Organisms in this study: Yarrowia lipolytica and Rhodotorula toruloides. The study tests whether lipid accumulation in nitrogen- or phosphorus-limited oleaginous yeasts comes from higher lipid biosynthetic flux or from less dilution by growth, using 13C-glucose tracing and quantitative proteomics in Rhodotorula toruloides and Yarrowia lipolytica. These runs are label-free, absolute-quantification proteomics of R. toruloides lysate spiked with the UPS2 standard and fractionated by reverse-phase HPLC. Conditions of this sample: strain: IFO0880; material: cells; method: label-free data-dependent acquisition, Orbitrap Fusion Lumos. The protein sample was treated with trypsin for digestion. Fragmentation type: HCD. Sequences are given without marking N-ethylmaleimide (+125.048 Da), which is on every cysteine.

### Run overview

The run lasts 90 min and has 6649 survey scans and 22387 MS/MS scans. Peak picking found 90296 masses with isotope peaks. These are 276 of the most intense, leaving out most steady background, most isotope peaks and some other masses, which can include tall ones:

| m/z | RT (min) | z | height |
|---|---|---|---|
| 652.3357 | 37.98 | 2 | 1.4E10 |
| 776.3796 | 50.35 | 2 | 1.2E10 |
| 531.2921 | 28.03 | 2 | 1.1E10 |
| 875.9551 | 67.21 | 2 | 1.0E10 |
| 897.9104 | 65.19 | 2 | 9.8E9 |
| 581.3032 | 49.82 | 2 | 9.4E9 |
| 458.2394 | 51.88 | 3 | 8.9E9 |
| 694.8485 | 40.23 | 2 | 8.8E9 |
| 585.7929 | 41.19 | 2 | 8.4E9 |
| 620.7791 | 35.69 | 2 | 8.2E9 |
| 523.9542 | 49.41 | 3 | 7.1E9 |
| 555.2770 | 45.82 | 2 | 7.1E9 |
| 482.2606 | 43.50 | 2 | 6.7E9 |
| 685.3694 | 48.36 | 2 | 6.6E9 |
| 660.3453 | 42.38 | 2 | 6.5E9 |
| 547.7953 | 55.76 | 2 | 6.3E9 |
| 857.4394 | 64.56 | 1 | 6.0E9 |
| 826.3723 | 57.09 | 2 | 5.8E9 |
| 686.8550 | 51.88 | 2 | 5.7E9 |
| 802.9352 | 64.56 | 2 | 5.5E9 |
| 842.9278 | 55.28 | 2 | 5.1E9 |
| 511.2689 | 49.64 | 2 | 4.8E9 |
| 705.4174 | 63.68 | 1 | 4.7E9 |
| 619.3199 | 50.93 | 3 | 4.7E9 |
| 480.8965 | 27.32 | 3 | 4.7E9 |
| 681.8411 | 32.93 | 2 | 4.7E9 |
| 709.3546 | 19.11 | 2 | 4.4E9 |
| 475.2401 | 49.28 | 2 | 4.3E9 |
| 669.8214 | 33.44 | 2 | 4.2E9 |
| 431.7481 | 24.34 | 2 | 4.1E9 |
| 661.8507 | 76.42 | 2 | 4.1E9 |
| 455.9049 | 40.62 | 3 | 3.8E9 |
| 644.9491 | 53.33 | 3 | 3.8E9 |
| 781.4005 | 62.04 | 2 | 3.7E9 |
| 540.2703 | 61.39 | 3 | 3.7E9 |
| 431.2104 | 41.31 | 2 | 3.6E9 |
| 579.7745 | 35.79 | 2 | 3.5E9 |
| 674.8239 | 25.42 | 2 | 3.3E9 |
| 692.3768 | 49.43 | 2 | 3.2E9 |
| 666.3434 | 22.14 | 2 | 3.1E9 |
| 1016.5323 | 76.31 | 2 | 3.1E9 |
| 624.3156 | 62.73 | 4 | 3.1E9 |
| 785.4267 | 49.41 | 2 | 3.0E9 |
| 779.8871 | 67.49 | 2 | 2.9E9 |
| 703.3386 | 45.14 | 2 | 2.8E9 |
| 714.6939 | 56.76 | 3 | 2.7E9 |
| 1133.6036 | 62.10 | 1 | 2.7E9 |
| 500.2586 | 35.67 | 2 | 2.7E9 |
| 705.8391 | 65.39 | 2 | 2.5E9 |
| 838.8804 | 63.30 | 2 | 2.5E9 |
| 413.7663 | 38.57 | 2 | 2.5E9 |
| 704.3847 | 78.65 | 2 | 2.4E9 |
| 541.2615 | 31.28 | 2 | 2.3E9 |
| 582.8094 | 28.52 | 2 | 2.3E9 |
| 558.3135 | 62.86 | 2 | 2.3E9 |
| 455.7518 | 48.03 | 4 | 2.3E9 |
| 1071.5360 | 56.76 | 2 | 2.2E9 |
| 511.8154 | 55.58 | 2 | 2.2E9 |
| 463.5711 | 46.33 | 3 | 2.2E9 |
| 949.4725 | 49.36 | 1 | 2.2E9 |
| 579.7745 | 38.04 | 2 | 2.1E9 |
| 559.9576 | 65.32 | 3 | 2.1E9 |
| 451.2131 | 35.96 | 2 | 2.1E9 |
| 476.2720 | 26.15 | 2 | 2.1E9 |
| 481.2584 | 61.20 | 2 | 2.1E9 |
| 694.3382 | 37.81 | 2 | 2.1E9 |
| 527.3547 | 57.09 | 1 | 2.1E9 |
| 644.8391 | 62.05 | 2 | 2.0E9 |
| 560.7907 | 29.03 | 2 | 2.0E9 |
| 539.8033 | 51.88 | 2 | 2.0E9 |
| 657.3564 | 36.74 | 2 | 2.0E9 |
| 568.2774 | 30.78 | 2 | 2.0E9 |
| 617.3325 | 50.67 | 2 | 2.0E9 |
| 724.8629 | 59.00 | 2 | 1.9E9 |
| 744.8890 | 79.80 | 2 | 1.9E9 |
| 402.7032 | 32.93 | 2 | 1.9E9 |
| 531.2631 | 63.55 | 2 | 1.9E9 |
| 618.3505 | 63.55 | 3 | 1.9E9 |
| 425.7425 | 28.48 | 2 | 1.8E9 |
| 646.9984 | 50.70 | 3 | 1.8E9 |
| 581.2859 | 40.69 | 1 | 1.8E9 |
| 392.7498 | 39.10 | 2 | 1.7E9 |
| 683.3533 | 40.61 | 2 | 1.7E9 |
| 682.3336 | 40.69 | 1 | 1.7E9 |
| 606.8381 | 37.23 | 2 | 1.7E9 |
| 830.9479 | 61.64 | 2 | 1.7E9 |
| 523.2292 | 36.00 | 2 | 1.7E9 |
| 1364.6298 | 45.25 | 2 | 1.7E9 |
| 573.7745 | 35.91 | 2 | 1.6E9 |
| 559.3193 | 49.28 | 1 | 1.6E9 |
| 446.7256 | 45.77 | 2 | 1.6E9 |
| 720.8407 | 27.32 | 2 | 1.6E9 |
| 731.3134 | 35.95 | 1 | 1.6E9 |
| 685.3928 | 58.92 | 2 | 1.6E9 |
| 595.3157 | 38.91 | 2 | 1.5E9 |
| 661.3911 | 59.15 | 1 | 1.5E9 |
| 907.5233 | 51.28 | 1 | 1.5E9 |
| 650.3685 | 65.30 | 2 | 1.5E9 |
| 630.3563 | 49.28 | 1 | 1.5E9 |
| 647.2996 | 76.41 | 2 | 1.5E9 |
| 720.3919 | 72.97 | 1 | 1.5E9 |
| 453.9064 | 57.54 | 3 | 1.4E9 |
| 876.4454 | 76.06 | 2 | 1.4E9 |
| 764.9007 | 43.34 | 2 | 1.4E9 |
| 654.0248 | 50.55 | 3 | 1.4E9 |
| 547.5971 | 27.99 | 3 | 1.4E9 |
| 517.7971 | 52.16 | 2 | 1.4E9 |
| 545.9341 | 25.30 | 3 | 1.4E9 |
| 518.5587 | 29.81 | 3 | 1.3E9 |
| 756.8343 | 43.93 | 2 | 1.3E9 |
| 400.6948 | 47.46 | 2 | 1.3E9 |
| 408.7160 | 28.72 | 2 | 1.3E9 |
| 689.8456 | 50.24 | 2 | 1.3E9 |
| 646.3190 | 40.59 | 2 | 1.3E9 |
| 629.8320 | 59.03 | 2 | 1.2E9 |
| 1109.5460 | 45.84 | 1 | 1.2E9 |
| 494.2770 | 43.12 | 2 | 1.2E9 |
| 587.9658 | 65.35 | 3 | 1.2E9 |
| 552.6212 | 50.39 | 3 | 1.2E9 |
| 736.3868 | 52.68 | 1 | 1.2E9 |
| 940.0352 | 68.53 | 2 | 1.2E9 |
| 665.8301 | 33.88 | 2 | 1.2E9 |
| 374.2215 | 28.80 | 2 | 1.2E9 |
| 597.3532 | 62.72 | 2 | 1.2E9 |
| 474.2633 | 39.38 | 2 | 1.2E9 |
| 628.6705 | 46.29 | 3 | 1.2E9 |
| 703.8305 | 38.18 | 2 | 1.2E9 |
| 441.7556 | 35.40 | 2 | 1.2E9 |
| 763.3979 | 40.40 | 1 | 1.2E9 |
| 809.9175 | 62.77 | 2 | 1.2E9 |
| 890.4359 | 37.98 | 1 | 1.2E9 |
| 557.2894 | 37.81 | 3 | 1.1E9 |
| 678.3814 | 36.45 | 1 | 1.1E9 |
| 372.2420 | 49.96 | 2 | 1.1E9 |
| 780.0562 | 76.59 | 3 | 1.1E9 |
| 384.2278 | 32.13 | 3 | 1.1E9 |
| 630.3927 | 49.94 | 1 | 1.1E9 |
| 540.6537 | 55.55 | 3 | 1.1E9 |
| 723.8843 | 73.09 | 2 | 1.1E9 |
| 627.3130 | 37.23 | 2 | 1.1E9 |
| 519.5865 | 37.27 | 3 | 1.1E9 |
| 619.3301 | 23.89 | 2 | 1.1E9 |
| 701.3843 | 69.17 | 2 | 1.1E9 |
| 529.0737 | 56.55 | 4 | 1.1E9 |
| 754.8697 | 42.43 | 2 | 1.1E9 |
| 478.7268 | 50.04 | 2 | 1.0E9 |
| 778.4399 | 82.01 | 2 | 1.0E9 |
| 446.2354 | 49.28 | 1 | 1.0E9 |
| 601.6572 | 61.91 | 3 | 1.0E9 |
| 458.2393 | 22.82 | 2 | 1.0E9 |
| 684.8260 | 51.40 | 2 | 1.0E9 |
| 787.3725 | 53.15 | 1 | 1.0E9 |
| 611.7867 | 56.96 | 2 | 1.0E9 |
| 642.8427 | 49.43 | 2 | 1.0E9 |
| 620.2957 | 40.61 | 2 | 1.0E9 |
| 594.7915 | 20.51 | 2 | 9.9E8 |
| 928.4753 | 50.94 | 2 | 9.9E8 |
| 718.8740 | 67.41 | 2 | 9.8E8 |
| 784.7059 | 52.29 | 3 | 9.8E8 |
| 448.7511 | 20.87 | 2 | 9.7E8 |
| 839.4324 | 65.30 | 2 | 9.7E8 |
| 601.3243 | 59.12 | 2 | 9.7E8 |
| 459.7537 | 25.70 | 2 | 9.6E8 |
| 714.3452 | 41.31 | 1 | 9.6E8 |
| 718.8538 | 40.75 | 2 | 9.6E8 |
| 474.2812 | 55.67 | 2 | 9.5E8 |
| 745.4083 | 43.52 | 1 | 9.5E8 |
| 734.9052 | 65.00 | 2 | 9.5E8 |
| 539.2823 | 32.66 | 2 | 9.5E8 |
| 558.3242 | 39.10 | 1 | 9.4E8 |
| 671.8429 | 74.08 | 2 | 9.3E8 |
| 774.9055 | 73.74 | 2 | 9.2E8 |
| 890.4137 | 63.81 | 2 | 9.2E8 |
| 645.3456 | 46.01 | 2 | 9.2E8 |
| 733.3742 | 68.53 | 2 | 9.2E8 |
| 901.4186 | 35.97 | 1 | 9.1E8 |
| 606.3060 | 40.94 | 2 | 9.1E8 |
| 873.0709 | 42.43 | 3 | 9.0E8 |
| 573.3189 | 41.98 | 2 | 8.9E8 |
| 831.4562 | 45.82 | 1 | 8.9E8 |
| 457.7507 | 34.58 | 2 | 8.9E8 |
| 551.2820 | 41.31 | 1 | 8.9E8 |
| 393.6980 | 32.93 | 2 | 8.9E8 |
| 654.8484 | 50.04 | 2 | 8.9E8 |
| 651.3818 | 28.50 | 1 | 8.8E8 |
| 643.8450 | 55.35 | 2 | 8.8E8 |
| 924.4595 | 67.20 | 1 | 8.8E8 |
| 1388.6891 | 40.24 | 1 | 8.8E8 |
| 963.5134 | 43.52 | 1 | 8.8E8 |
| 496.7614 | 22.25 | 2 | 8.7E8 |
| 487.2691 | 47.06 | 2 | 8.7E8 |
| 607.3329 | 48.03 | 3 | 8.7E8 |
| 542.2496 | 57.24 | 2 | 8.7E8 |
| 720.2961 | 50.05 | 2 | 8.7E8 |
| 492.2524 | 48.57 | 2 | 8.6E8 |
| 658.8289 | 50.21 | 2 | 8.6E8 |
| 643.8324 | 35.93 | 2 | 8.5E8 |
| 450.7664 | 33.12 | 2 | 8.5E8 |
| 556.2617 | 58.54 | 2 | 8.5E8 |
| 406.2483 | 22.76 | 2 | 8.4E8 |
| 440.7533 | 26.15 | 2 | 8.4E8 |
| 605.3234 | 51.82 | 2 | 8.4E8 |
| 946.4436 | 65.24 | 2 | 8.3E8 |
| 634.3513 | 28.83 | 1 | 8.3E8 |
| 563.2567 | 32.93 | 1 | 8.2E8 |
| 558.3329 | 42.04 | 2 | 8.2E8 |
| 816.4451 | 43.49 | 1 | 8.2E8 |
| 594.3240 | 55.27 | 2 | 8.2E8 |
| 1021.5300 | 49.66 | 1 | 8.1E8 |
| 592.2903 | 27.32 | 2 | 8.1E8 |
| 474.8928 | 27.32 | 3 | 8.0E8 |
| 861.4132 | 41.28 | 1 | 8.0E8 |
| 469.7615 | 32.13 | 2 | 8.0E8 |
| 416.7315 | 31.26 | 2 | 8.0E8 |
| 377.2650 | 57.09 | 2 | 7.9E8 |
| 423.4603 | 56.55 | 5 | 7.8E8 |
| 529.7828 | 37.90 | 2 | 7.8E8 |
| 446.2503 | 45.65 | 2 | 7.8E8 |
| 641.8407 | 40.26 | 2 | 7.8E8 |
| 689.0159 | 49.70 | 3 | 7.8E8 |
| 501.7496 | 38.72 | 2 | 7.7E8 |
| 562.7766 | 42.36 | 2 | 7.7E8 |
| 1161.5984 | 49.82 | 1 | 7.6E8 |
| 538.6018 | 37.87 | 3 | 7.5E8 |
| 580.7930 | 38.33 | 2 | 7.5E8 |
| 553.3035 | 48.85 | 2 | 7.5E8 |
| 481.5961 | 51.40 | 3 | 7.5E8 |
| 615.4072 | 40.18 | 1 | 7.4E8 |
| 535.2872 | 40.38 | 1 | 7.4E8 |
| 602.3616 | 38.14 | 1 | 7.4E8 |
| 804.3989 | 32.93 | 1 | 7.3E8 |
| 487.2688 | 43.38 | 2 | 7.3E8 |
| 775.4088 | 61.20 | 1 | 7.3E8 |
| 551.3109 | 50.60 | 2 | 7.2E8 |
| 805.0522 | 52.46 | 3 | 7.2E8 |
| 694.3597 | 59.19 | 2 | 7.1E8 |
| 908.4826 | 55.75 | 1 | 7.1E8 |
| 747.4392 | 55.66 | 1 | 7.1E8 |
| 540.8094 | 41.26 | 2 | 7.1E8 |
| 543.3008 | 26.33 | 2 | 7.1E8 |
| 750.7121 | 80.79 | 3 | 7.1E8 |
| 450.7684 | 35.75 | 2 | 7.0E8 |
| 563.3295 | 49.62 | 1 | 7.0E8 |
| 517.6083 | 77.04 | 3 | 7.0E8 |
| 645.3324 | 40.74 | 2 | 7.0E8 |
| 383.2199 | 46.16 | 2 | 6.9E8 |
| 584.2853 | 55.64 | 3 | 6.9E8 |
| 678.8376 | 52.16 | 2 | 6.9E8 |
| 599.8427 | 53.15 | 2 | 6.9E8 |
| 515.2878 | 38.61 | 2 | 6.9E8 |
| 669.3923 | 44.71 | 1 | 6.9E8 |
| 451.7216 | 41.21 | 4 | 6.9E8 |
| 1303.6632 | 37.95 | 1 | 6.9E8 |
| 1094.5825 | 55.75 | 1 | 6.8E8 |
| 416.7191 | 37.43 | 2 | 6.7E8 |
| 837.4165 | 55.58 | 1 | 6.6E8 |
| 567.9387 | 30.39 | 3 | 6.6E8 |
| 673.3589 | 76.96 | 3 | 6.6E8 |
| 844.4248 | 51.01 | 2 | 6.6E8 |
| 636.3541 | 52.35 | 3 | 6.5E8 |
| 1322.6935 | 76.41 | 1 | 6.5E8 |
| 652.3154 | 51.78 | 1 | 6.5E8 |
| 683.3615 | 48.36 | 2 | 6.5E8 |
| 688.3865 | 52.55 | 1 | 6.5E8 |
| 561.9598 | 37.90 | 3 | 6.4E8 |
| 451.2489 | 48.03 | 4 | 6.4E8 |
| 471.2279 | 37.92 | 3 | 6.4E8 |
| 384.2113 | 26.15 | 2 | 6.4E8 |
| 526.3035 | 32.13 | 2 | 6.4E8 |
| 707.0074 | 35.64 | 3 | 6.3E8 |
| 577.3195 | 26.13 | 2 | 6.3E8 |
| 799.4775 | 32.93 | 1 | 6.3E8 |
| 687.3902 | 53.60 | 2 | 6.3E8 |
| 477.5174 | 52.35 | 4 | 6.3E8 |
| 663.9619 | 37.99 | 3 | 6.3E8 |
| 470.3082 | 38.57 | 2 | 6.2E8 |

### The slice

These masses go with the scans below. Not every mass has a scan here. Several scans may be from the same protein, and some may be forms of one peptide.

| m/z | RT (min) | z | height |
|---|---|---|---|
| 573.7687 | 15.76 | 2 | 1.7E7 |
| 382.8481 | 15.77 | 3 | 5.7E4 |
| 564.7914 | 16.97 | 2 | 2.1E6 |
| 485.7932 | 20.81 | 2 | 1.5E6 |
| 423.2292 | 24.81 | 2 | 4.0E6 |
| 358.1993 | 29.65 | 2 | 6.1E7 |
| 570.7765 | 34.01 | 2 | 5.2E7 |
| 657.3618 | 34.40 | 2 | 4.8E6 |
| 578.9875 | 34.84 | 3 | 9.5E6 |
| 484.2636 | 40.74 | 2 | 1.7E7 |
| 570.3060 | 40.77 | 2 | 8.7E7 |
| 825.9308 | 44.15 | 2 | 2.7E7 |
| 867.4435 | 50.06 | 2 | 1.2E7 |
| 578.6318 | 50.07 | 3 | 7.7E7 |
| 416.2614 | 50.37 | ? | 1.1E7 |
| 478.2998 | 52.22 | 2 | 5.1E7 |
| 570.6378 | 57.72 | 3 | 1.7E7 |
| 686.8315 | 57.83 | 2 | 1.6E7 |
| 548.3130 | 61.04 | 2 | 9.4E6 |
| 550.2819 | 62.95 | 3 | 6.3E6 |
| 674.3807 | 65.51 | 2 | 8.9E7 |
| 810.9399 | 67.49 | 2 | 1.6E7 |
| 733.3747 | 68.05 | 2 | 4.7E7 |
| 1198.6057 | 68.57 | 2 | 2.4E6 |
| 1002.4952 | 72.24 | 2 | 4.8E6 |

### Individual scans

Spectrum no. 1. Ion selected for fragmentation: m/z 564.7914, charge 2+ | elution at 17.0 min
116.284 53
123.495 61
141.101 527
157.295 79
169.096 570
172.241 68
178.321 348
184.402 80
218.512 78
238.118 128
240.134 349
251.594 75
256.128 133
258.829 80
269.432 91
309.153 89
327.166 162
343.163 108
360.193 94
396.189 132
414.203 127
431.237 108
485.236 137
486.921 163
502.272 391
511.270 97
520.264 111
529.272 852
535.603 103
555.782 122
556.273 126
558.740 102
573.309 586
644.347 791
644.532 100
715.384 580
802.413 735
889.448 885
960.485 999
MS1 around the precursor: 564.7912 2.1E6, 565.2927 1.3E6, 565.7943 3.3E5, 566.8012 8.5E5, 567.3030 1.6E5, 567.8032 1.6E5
Peak identities:
- 431.24: y4+
- 502.27: y5+
- 573.31: y6+
- 644.35: y7+
- 715.38: y8+
- 802.41: y9+
- 889.45: y10+
- 960.49: y11+
- 529.27: y12++
- 169.10: b2+
- 240.13: b3+
- 327.17: b4+
- 414.20: b5+
- 485.24: b6+
- 556.27: b7+
- 520.26: y12-H2O++
- 309.15: b4-H2O+
- 396.19: b5-H2O+
- 141.10: a2+
- 555.78: p-H2O++
- 238.12: internal PAS-H2O
- 256.13: internal PAS
- 343.16: internal PASS
Likeliest peptide: APASSAAAAANAR
Estimated confidence: 99%

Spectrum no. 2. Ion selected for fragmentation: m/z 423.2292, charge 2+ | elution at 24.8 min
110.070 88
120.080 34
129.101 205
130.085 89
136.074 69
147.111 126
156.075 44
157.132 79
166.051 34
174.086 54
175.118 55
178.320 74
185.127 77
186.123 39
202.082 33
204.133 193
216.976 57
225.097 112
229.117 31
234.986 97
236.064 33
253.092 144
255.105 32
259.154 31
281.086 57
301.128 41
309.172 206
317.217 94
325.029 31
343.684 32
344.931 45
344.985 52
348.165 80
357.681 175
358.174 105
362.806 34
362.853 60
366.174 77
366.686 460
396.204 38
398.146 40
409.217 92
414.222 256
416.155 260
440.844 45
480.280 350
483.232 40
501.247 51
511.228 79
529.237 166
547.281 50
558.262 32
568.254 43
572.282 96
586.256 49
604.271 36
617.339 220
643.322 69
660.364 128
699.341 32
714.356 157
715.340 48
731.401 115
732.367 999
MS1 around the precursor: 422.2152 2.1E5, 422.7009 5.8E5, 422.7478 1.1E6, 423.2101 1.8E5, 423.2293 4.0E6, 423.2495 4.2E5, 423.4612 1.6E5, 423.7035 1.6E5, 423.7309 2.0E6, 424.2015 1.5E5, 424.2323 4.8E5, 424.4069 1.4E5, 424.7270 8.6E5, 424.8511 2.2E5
Peak identities:
- 147.11: y1+
- 204.13: y2+
- 317.22: y3+
- 480.28: y4+
- 617.34: y5+
- 309.17: y5++
- 732.37: y6+
- 366.69: y6++
- 229.12: b2+
- 366.17: b3+
- 529.24: b4+
- 699.34: b6+
- 129.10: y1-H2O+
- 130.09: y1-NH3+
- 186.12: y2-H2O+
- 714.36: y6-H2O+
- 715.34: y6-NH3+
- 357.68: y6-H2O++
- 358.17: y6-NH3++
- 348.17: b3-H2O+
- 511.23: b4-H2O+
- 501.25: a4+
- 414.22: p-H2O++
- 225.10: internal DH-CO
- 253.09: internal DH
- 301.13: internal HY
- 416.16: internal DHY
- 110.07: immonium H
- 136.07: immonium Y
Likeliest peptide: IDHYLGK
Estimated confidence: 99%

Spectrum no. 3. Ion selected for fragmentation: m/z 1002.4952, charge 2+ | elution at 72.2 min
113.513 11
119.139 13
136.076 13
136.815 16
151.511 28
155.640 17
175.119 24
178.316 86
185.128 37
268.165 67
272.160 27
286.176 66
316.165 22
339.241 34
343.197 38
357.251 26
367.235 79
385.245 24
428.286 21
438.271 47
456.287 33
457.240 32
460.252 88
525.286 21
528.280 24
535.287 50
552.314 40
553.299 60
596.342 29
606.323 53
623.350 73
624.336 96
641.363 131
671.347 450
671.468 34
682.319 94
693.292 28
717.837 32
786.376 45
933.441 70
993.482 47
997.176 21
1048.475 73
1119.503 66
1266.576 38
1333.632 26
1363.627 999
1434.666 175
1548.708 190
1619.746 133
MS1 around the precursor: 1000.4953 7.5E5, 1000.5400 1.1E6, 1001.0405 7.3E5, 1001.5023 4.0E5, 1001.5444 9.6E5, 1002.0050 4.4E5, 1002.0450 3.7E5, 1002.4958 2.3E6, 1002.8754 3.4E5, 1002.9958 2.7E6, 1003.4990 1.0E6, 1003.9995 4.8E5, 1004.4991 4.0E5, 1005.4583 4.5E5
Peak identities:
- 175.12: y1+
- 460.25: y4+
- 671.35: y6+
- 786.38: y7+
- 933.44: y8+
- 1048.48: y9+
- 1119.50: y10+
- 1266.58: y11+
- 1363.63: y12+
- 682.32: y12++
- 1434.67: y13+
- 717.84: y13++
- 1548.71: y14+
- 1619.75: y15+
- 185.13: b2+
- 286.18: b3+
- 385.25: b4+
- 641.36: b7+
- 1333.63: b13+
- 268.17: b3-H2O+
- 367.24: b4-H2O+
- 438.27: b5-H2O+
- 552.31: b6-H2O+
- 553.30: b6-NH3+
- 623.35: b7-H2O+
- 624.34: b7-NH3+
- 357.25: a4+
- 993.48: p-H2O++
- 272.16: internal ATV
- 316.17: internal APF
- 343.20: internal ATVA
- 693.29: internal PFADFD
Likeliest peptide: LATVANAPFADFDPNPSTR
Estimated confidence: 99%

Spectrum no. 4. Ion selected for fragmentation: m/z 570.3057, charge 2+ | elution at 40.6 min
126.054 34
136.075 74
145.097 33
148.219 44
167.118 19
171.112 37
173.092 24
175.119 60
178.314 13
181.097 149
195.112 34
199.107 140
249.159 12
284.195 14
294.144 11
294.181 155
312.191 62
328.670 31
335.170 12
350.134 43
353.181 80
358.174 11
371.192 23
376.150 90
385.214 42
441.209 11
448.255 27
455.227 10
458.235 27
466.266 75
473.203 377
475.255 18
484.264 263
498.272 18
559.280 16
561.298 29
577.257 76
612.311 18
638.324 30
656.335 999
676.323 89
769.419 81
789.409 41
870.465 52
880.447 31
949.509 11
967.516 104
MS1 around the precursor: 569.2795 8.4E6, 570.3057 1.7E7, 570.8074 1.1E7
Peak identities:
- 175.12: y1+
- 458.24: y4+
- 559.28: y5+
- 656.34: y6+
- 328.67: y6++
- 769.42: y7+
- 385.21: y7++
- 870.47: y8+
- 967.52: y9+
- 484.26: y9++
- 173.09: b2+
- 371.19: b4+
- 441.21: y4-NH3+
- 638.32: y6-H2O+
- 949.51: y9-H2O+
- 475.26: y9-H2O++
- 353.18: b4-H2O+
- 466.27: b5-H2O+
- 145.10: a2+
- 561.30: p-H2O++
- 171.11: internal TP-CO
- 181.10: internal TP-H2O
- 199.11: internal TP
- 294.18: internal PTI-H2O
- 312.19: internal PTI
Likeliest peptide: ATPTIPTPADR
Estimated confidence: 99%

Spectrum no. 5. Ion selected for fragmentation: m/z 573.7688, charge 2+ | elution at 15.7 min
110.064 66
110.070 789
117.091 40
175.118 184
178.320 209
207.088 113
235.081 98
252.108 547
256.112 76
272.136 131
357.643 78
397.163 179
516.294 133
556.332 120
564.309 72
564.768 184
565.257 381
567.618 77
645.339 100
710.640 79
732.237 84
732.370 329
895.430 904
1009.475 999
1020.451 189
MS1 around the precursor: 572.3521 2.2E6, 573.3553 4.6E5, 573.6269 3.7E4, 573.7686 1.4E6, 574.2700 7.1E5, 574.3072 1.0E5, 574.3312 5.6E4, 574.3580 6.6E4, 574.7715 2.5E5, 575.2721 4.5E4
Peak identities:
- 175.12: y1+
- 516.29: y5+
- 645.34: y6+
- 732.37: y7+
- 895.43: y8+
- 1009.48: y9+
- 252.11: b2+
- 272.14: y2-NH3+
- 235.08: b2-NH3+
- 397.16: b3-H2O+
- 564.77: p-H2O++
- 565.26: p-NH3++
- 110.07: immonium H
Likeliest peptide: HNYSEGGINR
Estimated confidence: 98%

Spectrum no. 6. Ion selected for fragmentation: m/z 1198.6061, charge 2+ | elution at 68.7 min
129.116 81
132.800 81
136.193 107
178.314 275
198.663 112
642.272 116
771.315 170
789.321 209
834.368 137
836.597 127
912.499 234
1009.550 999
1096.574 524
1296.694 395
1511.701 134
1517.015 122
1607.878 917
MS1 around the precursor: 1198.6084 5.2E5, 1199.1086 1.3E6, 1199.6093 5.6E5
Peak identities:
- 912.50: y8+
- 1009.55: y9+
- 1096.57: y10+
- 1296.69: y12+
- 1607.88: y15+
- 789.32: b8+
- 771.32: b8-H2O+
Likeliest peptide: EAAEESATPTISISPPPEETVIK
Estimated confidence: 60%

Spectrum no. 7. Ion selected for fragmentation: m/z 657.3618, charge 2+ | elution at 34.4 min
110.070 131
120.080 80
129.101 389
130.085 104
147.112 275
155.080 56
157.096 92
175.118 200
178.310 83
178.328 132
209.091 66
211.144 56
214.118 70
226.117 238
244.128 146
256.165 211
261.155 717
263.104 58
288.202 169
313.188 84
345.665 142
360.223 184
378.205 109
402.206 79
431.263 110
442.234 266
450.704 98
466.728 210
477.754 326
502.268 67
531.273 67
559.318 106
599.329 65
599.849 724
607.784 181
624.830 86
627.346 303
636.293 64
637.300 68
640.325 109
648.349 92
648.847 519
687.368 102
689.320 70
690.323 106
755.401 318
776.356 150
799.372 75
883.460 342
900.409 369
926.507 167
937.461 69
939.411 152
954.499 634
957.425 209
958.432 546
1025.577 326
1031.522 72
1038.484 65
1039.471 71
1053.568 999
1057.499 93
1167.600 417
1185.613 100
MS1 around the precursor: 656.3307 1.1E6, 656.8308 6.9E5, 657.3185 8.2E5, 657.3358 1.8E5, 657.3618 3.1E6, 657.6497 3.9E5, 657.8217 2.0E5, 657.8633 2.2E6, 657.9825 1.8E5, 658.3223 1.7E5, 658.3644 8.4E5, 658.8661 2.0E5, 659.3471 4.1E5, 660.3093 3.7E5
Peak identities:
- 147.11: y1+
- 261.16: y2+
- 360.22: y3+
- 431.26: y4+
- 559.32: y5+
- 687.37: y6+
- 599.85: y10++
- 627.35: b5+
- 755.40: b6+
- 378.21: b6++
- 883.46: b7+
- 442.23: b7++
- 954.50: b8+
- 477.75: b8++
- 1053.57: b9+
- 1167.60: b10+
- 129.10: y1-H2O+
- 130.09: y1-NH3+
- 244.13: y2-NH3+
- 937.46: b8-NH3+
- 926.51: a8+
- 1025.58: a9+
- 648.35: p-H2O++
- 648.85: p-NH3++
- 214.12: internal VN
Likeliest peptide: DRELLQQAVNK
Estimated confidence: 98%

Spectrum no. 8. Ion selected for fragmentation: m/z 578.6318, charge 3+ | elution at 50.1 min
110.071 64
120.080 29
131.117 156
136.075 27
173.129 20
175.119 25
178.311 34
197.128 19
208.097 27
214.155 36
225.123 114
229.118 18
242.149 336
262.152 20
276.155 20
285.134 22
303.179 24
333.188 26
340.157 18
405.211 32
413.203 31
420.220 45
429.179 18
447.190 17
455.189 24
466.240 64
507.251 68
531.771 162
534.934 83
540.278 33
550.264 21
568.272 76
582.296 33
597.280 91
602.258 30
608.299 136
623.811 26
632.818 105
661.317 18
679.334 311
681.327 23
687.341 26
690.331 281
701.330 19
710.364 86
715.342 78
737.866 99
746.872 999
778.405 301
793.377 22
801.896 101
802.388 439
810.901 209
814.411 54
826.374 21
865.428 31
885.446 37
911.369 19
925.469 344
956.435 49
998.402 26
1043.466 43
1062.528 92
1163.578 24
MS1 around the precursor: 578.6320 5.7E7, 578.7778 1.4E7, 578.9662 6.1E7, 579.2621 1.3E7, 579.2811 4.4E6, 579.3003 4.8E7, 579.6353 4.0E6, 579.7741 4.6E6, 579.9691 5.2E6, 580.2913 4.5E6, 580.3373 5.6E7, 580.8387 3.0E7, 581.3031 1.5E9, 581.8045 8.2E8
Peak identities:
- 175.12: y1+
- 262.15: y2+
- 333.19: y3+
- 420.22: y4+
- 507.25: y5+
- 608.30: y6+
- 679.33: y7+
- 778.41: y8+
- 925.47: y9+
- 1062.53: y10+
- 531.77: y10++
- 1163.58: y11+
- 582.30: y11++
- 632.82: y12++
- 690.33: y13++
- 746.87: y14++
- 810.90: y15++
- 242.15: b2+
- 405.21: b7++
- 623.81: y12-H2O++
- 681.33: y13-H2O++
- 737.87: y14-H2O++
- 801.90: y15-H2O++
- 802.39: y15-NH3++
- 225.12: b2-NH3+
- 214.16: a2+
- 229.12: internal ID
- 285.13: internal HF
- 455.19: internal DTTH
- 110.07: immonium H
- 120.08: immonium F
Likeliest peptide: IQIDTTHFVATSSASR
Estimated confidence: 99%

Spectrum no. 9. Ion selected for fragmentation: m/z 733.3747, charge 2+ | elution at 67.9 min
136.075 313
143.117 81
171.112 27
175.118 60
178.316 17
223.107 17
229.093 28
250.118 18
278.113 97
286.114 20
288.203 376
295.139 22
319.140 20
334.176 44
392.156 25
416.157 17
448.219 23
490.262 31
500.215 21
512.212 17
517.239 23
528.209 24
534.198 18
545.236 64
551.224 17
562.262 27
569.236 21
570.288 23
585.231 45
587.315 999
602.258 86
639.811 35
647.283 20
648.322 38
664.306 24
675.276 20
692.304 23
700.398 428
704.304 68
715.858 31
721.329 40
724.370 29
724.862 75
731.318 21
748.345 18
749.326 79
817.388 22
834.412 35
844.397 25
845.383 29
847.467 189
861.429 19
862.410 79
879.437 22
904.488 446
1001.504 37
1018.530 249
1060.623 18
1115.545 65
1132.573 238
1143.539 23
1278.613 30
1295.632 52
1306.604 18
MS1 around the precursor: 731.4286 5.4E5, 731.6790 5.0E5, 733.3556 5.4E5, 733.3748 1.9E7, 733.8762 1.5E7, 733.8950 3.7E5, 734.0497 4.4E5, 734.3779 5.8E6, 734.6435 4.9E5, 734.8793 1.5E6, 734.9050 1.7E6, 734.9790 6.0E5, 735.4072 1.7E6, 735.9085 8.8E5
Peak identities:
- 175.12: y1+
- 288.20: y2+
- 490.26: y4+
- 587.32: y5+
- 700.40: y6+
- 847.47: y7+
- 904.49: y8+
- 1018.53: y9+
- 1132.57: y10+
- 1295.63: y11+
- 648.32: y11++
- 171.11: b2+
- 334.18: b3+
- 448.22: b4+
- 562.26: b5+
- 879.44: b8+
- 570.29: y5-NH3+
- 1001.50: y9-NH3+
- 1115.55: y10-NH3+
- 1278.61: y11-NH3+
- 639.81: y11-NH3++
- 545.24: b5-NH3+
- 602.26: b6-NH3+
- 748.35: b7-H2O+
- 749.33: b7-NH3+
- 861.43: b8-H2O+
- 862.41: b8-NH3+
- 143.12: a2+
- 724.37: p-H2O++
- 724.86: p-NH3++
- 229.09: internal NN
- 250.12: internal YN-CO
- 278.11: internal YN
- 286.11: internal NNG
- 319.14: internal NGF
- 392.16: internal YNN
- 136.08: immonium Y
Likeliest peptide: GLYNNGFLPSDIR
Estimated confidence: 99%

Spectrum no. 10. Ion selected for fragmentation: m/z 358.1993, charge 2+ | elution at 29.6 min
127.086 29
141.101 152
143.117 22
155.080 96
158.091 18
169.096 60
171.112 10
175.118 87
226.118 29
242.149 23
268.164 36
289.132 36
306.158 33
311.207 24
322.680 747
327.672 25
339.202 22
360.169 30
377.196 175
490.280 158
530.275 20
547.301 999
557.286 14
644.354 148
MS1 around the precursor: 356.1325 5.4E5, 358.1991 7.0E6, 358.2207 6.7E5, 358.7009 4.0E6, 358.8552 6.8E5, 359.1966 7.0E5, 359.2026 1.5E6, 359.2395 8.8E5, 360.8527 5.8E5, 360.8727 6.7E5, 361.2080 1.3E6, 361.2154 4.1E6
Peak identities:
- 175.12: y1+
- 306.16: y2+
- 377.20: y3+
- 490.28: y4+
- 547.30: y5+
- 644.35: y6+
- 322.68: y6++
- 169.10: b2+
- 226.12: b3+
- 339.20: b4+
- 158.09: y1-NH3+
- 289.13: y2-NH3+
- 360.17: y3-NH3+
- 530.28: y5-NH3+
- 141.10: a2+
- 311.21: a4+
- 127.09: internal PG-CO
- 143.12: internal GL-CO
- 155.08: internal PG
- 171.11: internal GL
- 242.15: internal GLA
- 268.16: internal PGL
Likeliest peptide: APGLAMR
Estimated confidence: 99%

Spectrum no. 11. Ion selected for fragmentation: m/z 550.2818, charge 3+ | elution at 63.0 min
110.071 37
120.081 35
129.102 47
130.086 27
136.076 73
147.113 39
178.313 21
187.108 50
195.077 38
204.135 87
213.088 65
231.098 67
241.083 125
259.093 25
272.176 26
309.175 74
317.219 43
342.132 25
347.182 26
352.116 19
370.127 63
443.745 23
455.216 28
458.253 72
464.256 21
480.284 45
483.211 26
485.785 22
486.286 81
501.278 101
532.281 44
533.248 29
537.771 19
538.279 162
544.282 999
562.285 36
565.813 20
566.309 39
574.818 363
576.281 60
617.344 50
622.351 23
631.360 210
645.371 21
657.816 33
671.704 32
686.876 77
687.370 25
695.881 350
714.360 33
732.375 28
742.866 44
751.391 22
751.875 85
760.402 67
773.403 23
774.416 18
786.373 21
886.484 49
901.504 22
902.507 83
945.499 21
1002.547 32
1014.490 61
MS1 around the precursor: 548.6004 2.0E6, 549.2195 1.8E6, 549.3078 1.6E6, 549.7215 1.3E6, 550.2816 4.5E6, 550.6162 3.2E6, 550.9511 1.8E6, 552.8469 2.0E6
Against scan 2, the neutral mass is about 803.38 Da heavier. The peaks in common include that scan's y1+, y2+, y3+, y4+, y5+, y5++ and y6+.
Peak identities:
- 147.11: y1+
- 204.14: y2+
- 317.22: y3+
- 480.28: y4+
- 617.34: y5+
- 309.18: y5++
- 732.38: y6+
- 501.28: y8++
- 574.82: y9++
- 631.36: y10++
- 695.88: y11++
- 464.26: y11+++
- 760.40: y12++
- 259.09: b2+
- 751.88: b12++
- 129.10: y1-H2O+
- 130.09: y1-NH3+
- 187.11: y2-NH3+
- 714.36: y6-H2O+
- 565.81: y9-H2O++
- 566.31: y9-NH3++
- 622.35: y10-H2O++
- 686.88: y11-H2O++
- 687.37: y11-NH3++
- 751.39: y12-H2O++
- 241.08: b2-H2O+
- 370.13: b3-H2O+
- 483.21: b4-H2O+
- 786.37: b6-H2O+
- 1014.49: b8-H2O+
- 576.28: b9-H2O++
- 657.82: b10-H2O++
- 742.87: b12-H2O++
- 231.10: a2+
- 544.28: p-H2O+++
- 110.07: immonium H
- 120.08: immonium F
- 136.08: immonium Y
Likeliest peptide: EEEIFRIDHYLGK
Estimated confidence: 99%

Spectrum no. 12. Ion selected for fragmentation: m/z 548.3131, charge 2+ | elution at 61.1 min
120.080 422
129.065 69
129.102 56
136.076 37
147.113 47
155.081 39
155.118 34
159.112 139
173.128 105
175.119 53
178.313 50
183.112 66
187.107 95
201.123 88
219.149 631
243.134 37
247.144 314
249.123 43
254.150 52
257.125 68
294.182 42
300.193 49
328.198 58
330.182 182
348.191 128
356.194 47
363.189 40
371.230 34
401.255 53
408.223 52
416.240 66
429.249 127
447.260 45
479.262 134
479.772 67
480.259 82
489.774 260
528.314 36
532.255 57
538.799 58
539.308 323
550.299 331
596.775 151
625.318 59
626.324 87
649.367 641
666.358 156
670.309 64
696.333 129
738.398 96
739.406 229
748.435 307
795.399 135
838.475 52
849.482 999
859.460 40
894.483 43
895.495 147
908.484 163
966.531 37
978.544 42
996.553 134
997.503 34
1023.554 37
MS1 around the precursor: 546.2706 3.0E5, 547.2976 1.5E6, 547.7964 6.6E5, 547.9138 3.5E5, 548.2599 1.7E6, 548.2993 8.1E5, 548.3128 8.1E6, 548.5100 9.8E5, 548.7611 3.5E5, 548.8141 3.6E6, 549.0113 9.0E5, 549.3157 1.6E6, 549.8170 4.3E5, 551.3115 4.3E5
Peak identities:
- 147.11: y1+
- 294.18: y2+
- 408.22: y3+
- 479.26: y4+
- 550.30: y5+
- 649.37: y6+
- 748.44: y7+
- 849.48: y8+
- 996.55: y9+
- 247.14: b2+
- 348.19: b3+
- 447.26: b4+
- 129.10: y1-H2O+
- 416.24: y8-H2O++
- 978.54: y9-H2O+
- 489.77: y9-H2O++
- 330.18: b3-H2O+
- 429.25: b4-H2O+
- 528.31: b5-H2O+
- 219.15: a2+
- 539.31: p-H2O++
- 173.13: internal TV-CO
- 183.11: internal TV-H2O
- 201.12: internal TV
- 249.12: internal FT
- 257.13: internal AAN
- 300.19: internal TVV
- 356.19: internal VAAN
- 371.23: internal TVVA
- 120.08: immonium F
Likeliest peptide: VFTVVAANFK
Estimated confidence: 99%

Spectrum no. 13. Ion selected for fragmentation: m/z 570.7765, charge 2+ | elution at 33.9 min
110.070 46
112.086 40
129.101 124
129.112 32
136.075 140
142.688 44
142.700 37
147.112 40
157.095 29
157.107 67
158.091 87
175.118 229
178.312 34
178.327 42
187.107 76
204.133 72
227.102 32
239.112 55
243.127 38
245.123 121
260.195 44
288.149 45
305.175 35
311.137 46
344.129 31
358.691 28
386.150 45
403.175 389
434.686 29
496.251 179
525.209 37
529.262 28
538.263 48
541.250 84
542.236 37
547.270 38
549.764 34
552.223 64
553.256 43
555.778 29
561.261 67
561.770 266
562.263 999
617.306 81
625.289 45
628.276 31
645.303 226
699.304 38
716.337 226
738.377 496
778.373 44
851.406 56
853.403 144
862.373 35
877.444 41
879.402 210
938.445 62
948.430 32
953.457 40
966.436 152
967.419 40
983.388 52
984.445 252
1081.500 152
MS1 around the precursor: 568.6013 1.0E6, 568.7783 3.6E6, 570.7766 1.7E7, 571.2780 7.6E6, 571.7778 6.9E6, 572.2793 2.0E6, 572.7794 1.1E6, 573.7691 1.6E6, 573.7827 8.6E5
Peak identities:
- 175.12: y1+
- 496.25: y4+
- 625.29: y5+
- 738.38: y6+
- 853.40: y7+
- 984.45: y8+
- 288.15: b2+
- 403.18: b3+
- 645.30: b5+
- 716.34: b6+
- 879.40: b7+
- 966.44: b8+
- 157.11: y1-H2O+
- 158.09: y1-NH3+
- 245.12: y2-NH3+
- 967.42: y8-NH3+
- 386.15: b3-NH3+
- 628.28: b5-NH3+
- 862.37: b7-NH3+
- 948.43: b8-H2O+
- 129.11: a1+
- 617.31: a5+
- 851.41: a7+
- 938.45: a8+
- 561.77: p-H2O++
- 562.26: p-NH3++
- 112.09: immonium R-NH3
- 136.08: immonium Y
Likeliest peptide: RMDLEAYSR
Estimated confidence: 99%

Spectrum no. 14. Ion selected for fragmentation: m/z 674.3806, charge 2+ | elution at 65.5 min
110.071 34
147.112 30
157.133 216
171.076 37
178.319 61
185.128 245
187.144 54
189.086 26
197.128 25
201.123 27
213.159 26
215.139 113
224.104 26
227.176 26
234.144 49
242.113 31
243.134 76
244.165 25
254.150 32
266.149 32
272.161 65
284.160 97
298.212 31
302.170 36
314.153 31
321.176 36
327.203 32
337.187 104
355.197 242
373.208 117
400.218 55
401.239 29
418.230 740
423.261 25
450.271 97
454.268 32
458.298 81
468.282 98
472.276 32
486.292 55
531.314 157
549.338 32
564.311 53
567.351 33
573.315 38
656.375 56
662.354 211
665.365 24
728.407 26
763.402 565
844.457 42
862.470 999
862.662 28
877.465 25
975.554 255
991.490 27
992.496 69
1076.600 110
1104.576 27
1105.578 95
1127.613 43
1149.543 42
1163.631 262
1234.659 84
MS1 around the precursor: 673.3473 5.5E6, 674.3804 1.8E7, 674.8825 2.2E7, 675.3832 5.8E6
Peak identities:
- 147.11: y1+
- 234.14: y2+
- 321.18: y3+
- 418.23: y4+
- 531.31: y5+
- 662.35: y6+
- 763.40: y7+
- 862.47: y8+
- 975.55: y9+
- 1076.60: y10+
- 1163.63: y11+
- 185.13: b2+
- 272.16: b3+
- 373.21: b4+
- 486.29: b5+
- 400.22: y4-H2O+
- 844.46: y8-H2O+
- 573.32: y11-H2O++
- 254.15: b3-H2O+
- 355.20: b4-H2O+
- 468.28: b5-H2O+
- 567.35: b6-H2O+
- 157.13: a2+
- 244.17: a3+
- 458.30: a5+
- 171.08: internal ST-H2O
- 187.14: internal TI-CO
- 189.09: internal ST
- 197.13: internal TI-H2O
- 201.12: internal VT
- 213.16: internal IV
- 215.14: internal TI
- 284.16: internal STI-H2O
- 302.17: internal STI
- 401.24: internal STIV
Likeliest peptide: LASTIVTMLPSSK
Estimated confidence: 99%

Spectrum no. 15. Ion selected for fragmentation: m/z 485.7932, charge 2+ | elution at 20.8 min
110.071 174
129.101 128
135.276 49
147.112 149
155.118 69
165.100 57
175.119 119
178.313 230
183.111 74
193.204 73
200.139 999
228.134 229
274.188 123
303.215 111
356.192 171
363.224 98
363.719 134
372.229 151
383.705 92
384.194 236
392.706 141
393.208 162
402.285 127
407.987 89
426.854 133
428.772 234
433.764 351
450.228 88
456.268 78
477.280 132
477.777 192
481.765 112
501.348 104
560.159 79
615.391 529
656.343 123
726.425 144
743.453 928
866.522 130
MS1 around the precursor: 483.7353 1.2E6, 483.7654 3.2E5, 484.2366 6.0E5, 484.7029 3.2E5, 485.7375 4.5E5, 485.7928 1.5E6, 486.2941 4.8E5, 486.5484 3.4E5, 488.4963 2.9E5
Peak identities:
- 147.11: y1+
- 303.22: y2+
- 402.29: y3+
- 501.35: y4+
- 615.39: y5+
- 743.45: y6+
- 372.23: y6++
- 428.77: y7++
- 228.13: b2+
- 356.19: b3+
- 129.10: y1-H2O+
- 726.43: y6-NH3+
- 363.72: y6-NH3++
- 200.14: a2+
- 477.28: p-NH3++
Likeliest peptide: NLQNVVRK
Estimated confidence: 99%

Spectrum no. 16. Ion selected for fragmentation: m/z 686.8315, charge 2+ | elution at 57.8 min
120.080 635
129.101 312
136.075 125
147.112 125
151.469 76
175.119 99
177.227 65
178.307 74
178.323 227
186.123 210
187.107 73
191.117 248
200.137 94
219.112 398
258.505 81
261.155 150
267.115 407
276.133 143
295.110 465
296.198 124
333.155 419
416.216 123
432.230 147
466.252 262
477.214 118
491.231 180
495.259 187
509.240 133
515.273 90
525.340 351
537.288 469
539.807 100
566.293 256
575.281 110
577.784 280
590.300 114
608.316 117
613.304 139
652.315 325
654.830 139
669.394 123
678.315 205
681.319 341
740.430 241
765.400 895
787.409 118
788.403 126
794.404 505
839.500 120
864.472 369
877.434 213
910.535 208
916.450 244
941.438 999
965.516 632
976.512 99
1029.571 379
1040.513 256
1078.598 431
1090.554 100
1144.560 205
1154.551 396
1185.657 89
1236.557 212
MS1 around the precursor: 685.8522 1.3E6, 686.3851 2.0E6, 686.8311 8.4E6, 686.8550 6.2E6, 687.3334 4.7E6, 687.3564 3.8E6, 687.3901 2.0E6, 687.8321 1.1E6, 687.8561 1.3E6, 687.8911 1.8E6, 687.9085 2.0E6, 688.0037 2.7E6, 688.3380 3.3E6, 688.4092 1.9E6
Peak identities:
- 147.11: y1+
- 261.16: y2+
- 495.26: y4+
- 566.29: y5+
- 681.32: y6+
- 794.40: y7+
- 941.44: y8+
- 1040.51: y9+
- 1154.55: y10+
- 577.78: y10++
- 613.30: y11++
- 219.11: b2+
- 333.16: b3+
- 432.23: b4+
- 129.10: y1-H2O+
- 976.51: y9-CH4SO+
- 1090.55: y10-CH4SO+
- 191.12: a2+
- 654.83: p-CH4SO++
- 678.32: p-NH3++
- 120.08: immonium F
Likeliest peptide: FANVM(ox)LDASFNK
Estimated confidence: 99%
Probable co-eluting peptide: YMITVIDAPGHR [z=2] - y1+ 175.12, b2+ 295.11, y4+ 466.25, b4+ 509.24, y5+ 537.29, y6+ 652.32, y7+ 765.40, y8+ 864.47, y9+ 965.52, y10+ 1078.60

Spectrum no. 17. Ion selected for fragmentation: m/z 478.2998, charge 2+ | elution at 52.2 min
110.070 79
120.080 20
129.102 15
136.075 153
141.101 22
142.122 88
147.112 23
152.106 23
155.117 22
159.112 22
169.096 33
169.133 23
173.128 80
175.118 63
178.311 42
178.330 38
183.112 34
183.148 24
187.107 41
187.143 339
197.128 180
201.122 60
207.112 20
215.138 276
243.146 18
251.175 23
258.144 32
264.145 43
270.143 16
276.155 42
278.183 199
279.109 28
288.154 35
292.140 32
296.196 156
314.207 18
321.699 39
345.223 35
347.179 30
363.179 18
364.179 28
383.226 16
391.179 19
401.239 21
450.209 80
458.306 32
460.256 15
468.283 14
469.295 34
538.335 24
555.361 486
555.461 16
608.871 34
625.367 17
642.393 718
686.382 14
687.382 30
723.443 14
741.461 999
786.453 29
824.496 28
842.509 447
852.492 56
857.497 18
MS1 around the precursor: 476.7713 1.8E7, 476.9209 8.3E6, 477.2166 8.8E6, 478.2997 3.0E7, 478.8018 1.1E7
Peak identities:
- 175.12: y1+
- 345.22: y3+
- 458.31: y4+
- 555.36: y5+
- 278.18: y5++
- 642.39: y6+
- 321.70: y6++
- 741.46: y7+
- 842.51: y8+
- 215.14: b2+
- 314.21: b3+
- 401.24: b4+
- 538.34: y5-NH3+
- 625.37: y6-NH3+
- 723.44: y7-H2O+
- 824.50: y8-H2O+
- 197.13: b2-H2O+
- 296.20: b3-H2O+
- 383.23: b4-H2O+
- 187.14: a2+
- 469.30: p-H2O++
- 159.11: internal VS-CO
- 169.10: internal VS-H2O
- 173.13: internal TV-CO
- 183.11: internal TV-H2O
- 187.11: internal VS
- 201.12: internal TV
- 270.14: internal TVS-H2O
- 288.15: internal TVS
Likeliest peptide: ITVSPLAVR
Estimated confidence: 99%

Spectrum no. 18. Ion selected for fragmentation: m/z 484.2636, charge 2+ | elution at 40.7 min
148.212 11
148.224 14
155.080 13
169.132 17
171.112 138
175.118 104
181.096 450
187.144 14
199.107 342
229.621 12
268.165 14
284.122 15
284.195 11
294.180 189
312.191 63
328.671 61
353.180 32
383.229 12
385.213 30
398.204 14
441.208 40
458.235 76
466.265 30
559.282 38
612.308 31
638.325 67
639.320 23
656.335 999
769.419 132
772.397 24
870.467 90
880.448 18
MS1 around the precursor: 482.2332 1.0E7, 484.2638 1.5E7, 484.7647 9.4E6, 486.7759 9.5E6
Against scan 4, this peptide measures about 172.08 Da lighter. The two peak together, so the shorter may have broken off the longer in the ion source. The peaks in common include that scan's y1+, y4+, y5+, y6+, y6++, y7+, y7++ and y8+. Shifted by that mass: that scan's b4+ to 199.11 (b2+ here).
Peak identities:
- 175.12: y1+
- 458.24: y4+
- 229.62: y4++
- 559.28: y5+
- 656.34: y6+
- 328.67: y6++
- 769.42: y7+
- 385.21: y7++
- 870.47: y8+
- 199.11: b2+
- 312.19: b3+
- 441.21: y4-NH3+
- 638.33: y6-H2O+
- 181.10: b2-H2O+
- 294.18: b3-H2O+
- 171.11: a2+
- 284.20: a3+
- 284.12: internal PAD
Likeliest peptide: PTIPTPADR
Estimated confidence: 99%

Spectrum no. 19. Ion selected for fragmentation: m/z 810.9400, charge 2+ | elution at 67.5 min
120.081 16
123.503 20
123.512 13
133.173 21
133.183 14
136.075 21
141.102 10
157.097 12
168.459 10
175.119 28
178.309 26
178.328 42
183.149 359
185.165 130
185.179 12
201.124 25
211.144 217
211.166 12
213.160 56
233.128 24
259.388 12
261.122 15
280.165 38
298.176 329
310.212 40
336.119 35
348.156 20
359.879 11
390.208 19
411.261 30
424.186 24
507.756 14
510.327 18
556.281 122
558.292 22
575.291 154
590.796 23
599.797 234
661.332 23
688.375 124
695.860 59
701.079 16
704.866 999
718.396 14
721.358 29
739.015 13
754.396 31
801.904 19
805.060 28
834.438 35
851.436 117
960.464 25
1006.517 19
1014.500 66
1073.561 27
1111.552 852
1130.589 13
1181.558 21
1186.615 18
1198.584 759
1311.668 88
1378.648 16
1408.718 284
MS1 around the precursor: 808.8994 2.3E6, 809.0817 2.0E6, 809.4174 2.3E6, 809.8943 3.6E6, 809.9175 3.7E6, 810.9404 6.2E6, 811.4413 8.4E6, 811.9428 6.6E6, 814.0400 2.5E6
Peak identities:
- 175.12: y1+
- 390.21: y3+
- 575.29: y5+
- 688.38: y6+
- 851.44: y7+
- 1014.50: y8+
- 507.76: y8++
- 1111.55: y9+
- 556.28: y9++
- 1198.58: y10+
- 599.80: y10++
- 1311.67: y11+
- 1408.72: y12+
- 704.87: y12++
- 754.40: y13++
- 213.16: b2+
- 310.21: b3+
- 510.33: b5+
- 1181.56: y10-NH3+
- 590.80: y10-H2O++
- 695.86: y12-H2O++
- 185.17: a2+
- 183.15: internal PI-CO
- 201.12: internal IS
- 211.14: internal PI
- 233.13: internal PY-CO
- 261.12: internal PY
- 280.17: internal PIS-H2O
- 298.18: internal PIS
- 348.16: internal SPY
- 424.19: internal PYY
- 558.29: internal PISPY
- 721.36: internal PISPYY
- 136.08: immonium Y
Likeliest peptide: LVPISPYYLGQTNR
Estimated confidence: 99%

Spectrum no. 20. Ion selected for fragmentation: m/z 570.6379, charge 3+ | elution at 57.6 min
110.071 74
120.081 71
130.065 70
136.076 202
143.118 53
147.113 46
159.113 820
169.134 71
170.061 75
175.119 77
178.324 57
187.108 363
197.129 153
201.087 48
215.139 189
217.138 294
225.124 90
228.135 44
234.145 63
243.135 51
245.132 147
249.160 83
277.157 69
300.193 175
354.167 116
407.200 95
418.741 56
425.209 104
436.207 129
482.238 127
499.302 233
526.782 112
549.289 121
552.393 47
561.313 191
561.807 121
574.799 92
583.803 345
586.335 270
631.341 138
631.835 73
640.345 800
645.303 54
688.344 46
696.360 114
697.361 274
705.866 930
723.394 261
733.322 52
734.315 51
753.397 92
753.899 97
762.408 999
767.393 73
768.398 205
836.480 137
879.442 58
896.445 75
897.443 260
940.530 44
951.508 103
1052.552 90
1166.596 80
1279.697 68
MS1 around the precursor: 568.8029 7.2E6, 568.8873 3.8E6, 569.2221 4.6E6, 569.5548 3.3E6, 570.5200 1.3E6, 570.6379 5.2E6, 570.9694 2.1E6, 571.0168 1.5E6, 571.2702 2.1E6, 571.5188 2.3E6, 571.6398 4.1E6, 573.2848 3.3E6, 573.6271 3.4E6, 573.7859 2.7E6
Peak identities:
- 175.12: y1+
- 499.30: y4+
- 586.34: y5+
- 723.39: y6+
- 836.48: y7+
- 418.74: y7++
- 951.51: y8+
- 1052.55: y9+
- 526.78: y9++
- 1166.60: y10+
- 583.80: y10++
- 640.35: y11++
- 705.87: y12++
- 762.41: y13++
- 187.11: b2+
- 300.19: b3+
- 768.40: b14++
- 574.80: y10-H2O++
- 631.34: y11-H2O++
- 631.84: y11-NH3++
- 753.40: y13-H2O++
- 753.90: y13-NH3++
- 159.11: a2+
- 217.14: internal IM-CO
- 228.14: internal LN
- 245.13: internal IM
- 110.07: immonium H
Likeliest peptide: SVIMLNTDLHSPQVR
Estimated confidence: 99%

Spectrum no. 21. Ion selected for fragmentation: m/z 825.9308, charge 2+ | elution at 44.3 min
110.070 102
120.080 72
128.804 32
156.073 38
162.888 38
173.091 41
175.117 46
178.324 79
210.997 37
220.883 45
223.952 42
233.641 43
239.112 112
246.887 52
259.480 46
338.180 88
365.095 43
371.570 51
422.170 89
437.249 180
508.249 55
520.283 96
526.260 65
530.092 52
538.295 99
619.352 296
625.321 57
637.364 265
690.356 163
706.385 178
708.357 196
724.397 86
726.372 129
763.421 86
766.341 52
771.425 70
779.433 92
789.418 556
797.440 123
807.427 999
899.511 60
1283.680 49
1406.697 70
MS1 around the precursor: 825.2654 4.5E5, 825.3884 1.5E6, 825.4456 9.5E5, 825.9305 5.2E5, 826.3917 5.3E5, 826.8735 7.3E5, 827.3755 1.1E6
Peak identities: nothing assigned
Likeliest peptide: not identified

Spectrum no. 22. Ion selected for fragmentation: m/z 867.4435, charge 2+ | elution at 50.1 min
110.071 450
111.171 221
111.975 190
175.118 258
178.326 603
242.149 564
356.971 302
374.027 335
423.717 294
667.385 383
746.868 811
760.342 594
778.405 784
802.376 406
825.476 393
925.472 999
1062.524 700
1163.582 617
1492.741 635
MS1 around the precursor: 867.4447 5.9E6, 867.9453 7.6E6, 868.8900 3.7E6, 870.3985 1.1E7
The same neutral mass as scan 8, in a different charge state and at about the same time. The peaks in common include scan 8's b2+, y1+, y8+, y9+, y10+, y11+ and y14++.
Peak identities:
- 175.12: y1+
- 778.41: y8+
- 925.47: y9+
- 1062.52: y10+
- 1163.58: y11+
- 1492.74: y14+
- 746.87: y14++
- 242.15: b2+
- 802.38: y15-NH3++
- 110.07: immonium H
Likeliest peptide: IQIDTTHFVATSSASR
Estimated confidence: 90%

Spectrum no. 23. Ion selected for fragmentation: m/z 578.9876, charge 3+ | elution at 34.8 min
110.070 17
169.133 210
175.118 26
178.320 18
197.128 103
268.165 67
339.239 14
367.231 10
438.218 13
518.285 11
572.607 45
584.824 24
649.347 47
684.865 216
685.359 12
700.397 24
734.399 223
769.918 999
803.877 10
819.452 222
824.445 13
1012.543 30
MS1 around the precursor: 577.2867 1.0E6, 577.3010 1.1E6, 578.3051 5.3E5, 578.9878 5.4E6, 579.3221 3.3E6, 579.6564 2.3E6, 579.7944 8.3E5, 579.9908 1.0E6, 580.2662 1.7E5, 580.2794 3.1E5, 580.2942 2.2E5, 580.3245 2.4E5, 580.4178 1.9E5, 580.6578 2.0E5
Peak identities:
- 175.12: y1+
- 700.40: y6+
- 1012.54: y9+
- 584.82: y10++
- 649.35: y11++
- 684.87: y12++
- 734.40: y13++
- 769.92: y14++
- 819.45: y15++
- 197.13: b2+
- 268.17: b3+
- 367.23: b4+
- 518.29: b10++
- 169.13: a2+
- 339.24: a4+
Likeliest peptide: PVAVAERPSQPTVVER
Estimated confidence: 99%

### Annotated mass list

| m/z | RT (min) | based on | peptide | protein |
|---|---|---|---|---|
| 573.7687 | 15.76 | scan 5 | HNYSEGGINR | Glucose-6-phosphate 1-dehydrogenase (A0A061B2U4) |
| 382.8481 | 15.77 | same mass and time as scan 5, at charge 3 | HNYSEGGINR | Glucose-6-phosphate 1-dehydrogenase (A0A061B2U4) |
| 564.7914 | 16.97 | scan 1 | APASSAAAAANAR | BY PROTMAP: gi|472582346|gb|EMS20038.1| cytosolic Fe-S cluster assembly factor NAR1 [Rhodosporidium toruloides NP11] gi|647400251|emb|CDR45544.1| RHTO0S11e01816g1_1 [Rhodosporidium toruloides] (A0A0K3CAS8) |
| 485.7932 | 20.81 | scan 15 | NLQNVVRK | BY PROTMAP: gi|472582346|gb|EMS20038.1| cytosolic Fe-S cluster assembly factor NAR1 [Rhodosporidium toruloides NP11] gi|647400251|emb|CDR45544.1| RHTO0S11e01816g1_1 [Rhodosporidium toruloides] (A0A0K3CAS8) |
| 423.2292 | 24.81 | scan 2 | IDHYLGK | Glucose-6-phosphate 1-dehydrogenase (A0A061B2U4) |
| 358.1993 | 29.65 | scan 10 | APGLAMR | Glucose-6-phosphate 1-dehydrogenase (A0A061B2U4) |
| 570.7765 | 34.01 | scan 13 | RMDLEAYSR | Sec7 domain-containing protein (A0A2T0ACF8) |
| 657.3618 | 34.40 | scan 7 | DRELLQQAVNK | FGENESH: predicted gene_2.406 protein (A0A0K3CDY1) |
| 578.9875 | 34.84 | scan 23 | PVAVAERPSQPTVVER | Chitin biosynthesis protein (A0A2T0A5M8) |
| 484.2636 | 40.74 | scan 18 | PTIPTPADR | 3-hydroxyisobutyrate dehydrogenase (A0A0K3CH66) |
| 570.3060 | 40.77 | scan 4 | ATPTIPTPADR | 3-hydroxyisobutyrate dehydrogenase (A0A0K3CH66) |
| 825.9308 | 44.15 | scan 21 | not assigned | - |
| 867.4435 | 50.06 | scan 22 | IQIDTTHFVATSSASR | Chitin biosynthesis protein (A0A2T0A5M8) |
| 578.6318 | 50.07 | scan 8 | IQIDTTHFVATSSASR | Chitin biosynthesis protein (A0A2T0A5M8) |
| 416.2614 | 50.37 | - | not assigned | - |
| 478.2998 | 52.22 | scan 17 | ITVSPLAVR | Sec7 domain-containing protein (A0A2T0ACF8) |
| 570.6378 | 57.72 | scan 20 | SVIMLNTDLHSPQVR | Sec7 domain-containing protein (A0A2T0ACF8) |
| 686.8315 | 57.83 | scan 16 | FANVM(ox)LDASFNK | Glucose-6-phosphate 1-dehydrogenase (A0A061B2U4) |
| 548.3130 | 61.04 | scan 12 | VFTVVAANFK | Glucose-6-phosphate 1-dehydrogenase (A0A061B2U4) |
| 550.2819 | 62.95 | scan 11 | EEEIFRIDHYLGK | Glucose-6-phosphate 1-dehydrogenase (A0A061B2U4) |
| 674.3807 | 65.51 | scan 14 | LASTIVTMLPSSK | 3-hydroxyisobutyrate dehydrogenase (A0A0K3CH66) |
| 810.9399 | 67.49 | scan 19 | LVPISPYYLGQTNR | Chitin biosynthesis protein (A0A2T0A5M8) |
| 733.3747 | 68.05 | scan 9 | GLYNNGFLPSDIR | Glucose-6-phosphate 1-dehydrogenase (A0A061B2U4) |
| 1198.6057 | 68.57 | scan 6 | EAAEESATPTISISPPPEETVIK (uncertain) | Chitin biosynthesis protein (A0A2T0A5M8), if the peptide is right |
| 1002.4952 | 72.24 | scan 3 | LATVANAPFADFDPNPSTR | FGENESH: predicted gene_2.406 protein (A0A0K3CDY1) |

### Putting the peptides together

- Scans 1 and 15: 2 peptides of BY PROTMAP: gi|472582346|gb|EMS20038.1| cytosolic Fe-S cluster assembly factor NAR1 [Rhodosporidium toruloides NP11] gi|647400251|emb|CDR45544.1| RHTO0S11e01816g1_1 [Rhodosporidium toruloides] (FGENESH: predicted gene_3.64, A0A0K3CAS8). These scans cover residues 453-460 and 477-489 of its 695 residues.
- Scans 2, 5, 9, 10, 11, 12 and 16: 7 peptides of Glucose-6-phosphate 1-dehydrogenase (RHTO0S_09e01750g, A0A061B2U4). These scans cover residues 54-66, 152-161, 163-172, 199-211, 222-233 and 408-414 of its 517 residues.
- Scans 3 and 7: 2 peptides of FGENESH: predicted gene_2.406 protein (FGENESH: predicted gene_2.406, A0A0K3CDY1). These scans cover residues 35-53 and 1420-1430 of its 1773 residues.
- Scans 4, 14 and 18: 3 peptides of 3-hydroxyisobutyrate dehydrogenase (FGENESH: predicted gene_4.168, A0A0K3CH66). These scans cover residues 96-108 and 292-302 of its 404 residues.
- Scans 8, 19, 22 and 23: 3 peptides of Chitin biosynthesis protein (AAT19DRAFT_16077, A0A2T0A5M8). These scans cover residues 230-245, 281-294 and 324-339 of its 492 residues. Scan 6 may belong here too.
- Scans 13, 17 and 20: 3 peptides of Sec7 domain-containing protein (AAT19DRAFT_13738, A0A2T0ACF8). These scans cover residues 751-765, 767-775 and 928-936 of its 1599 residues.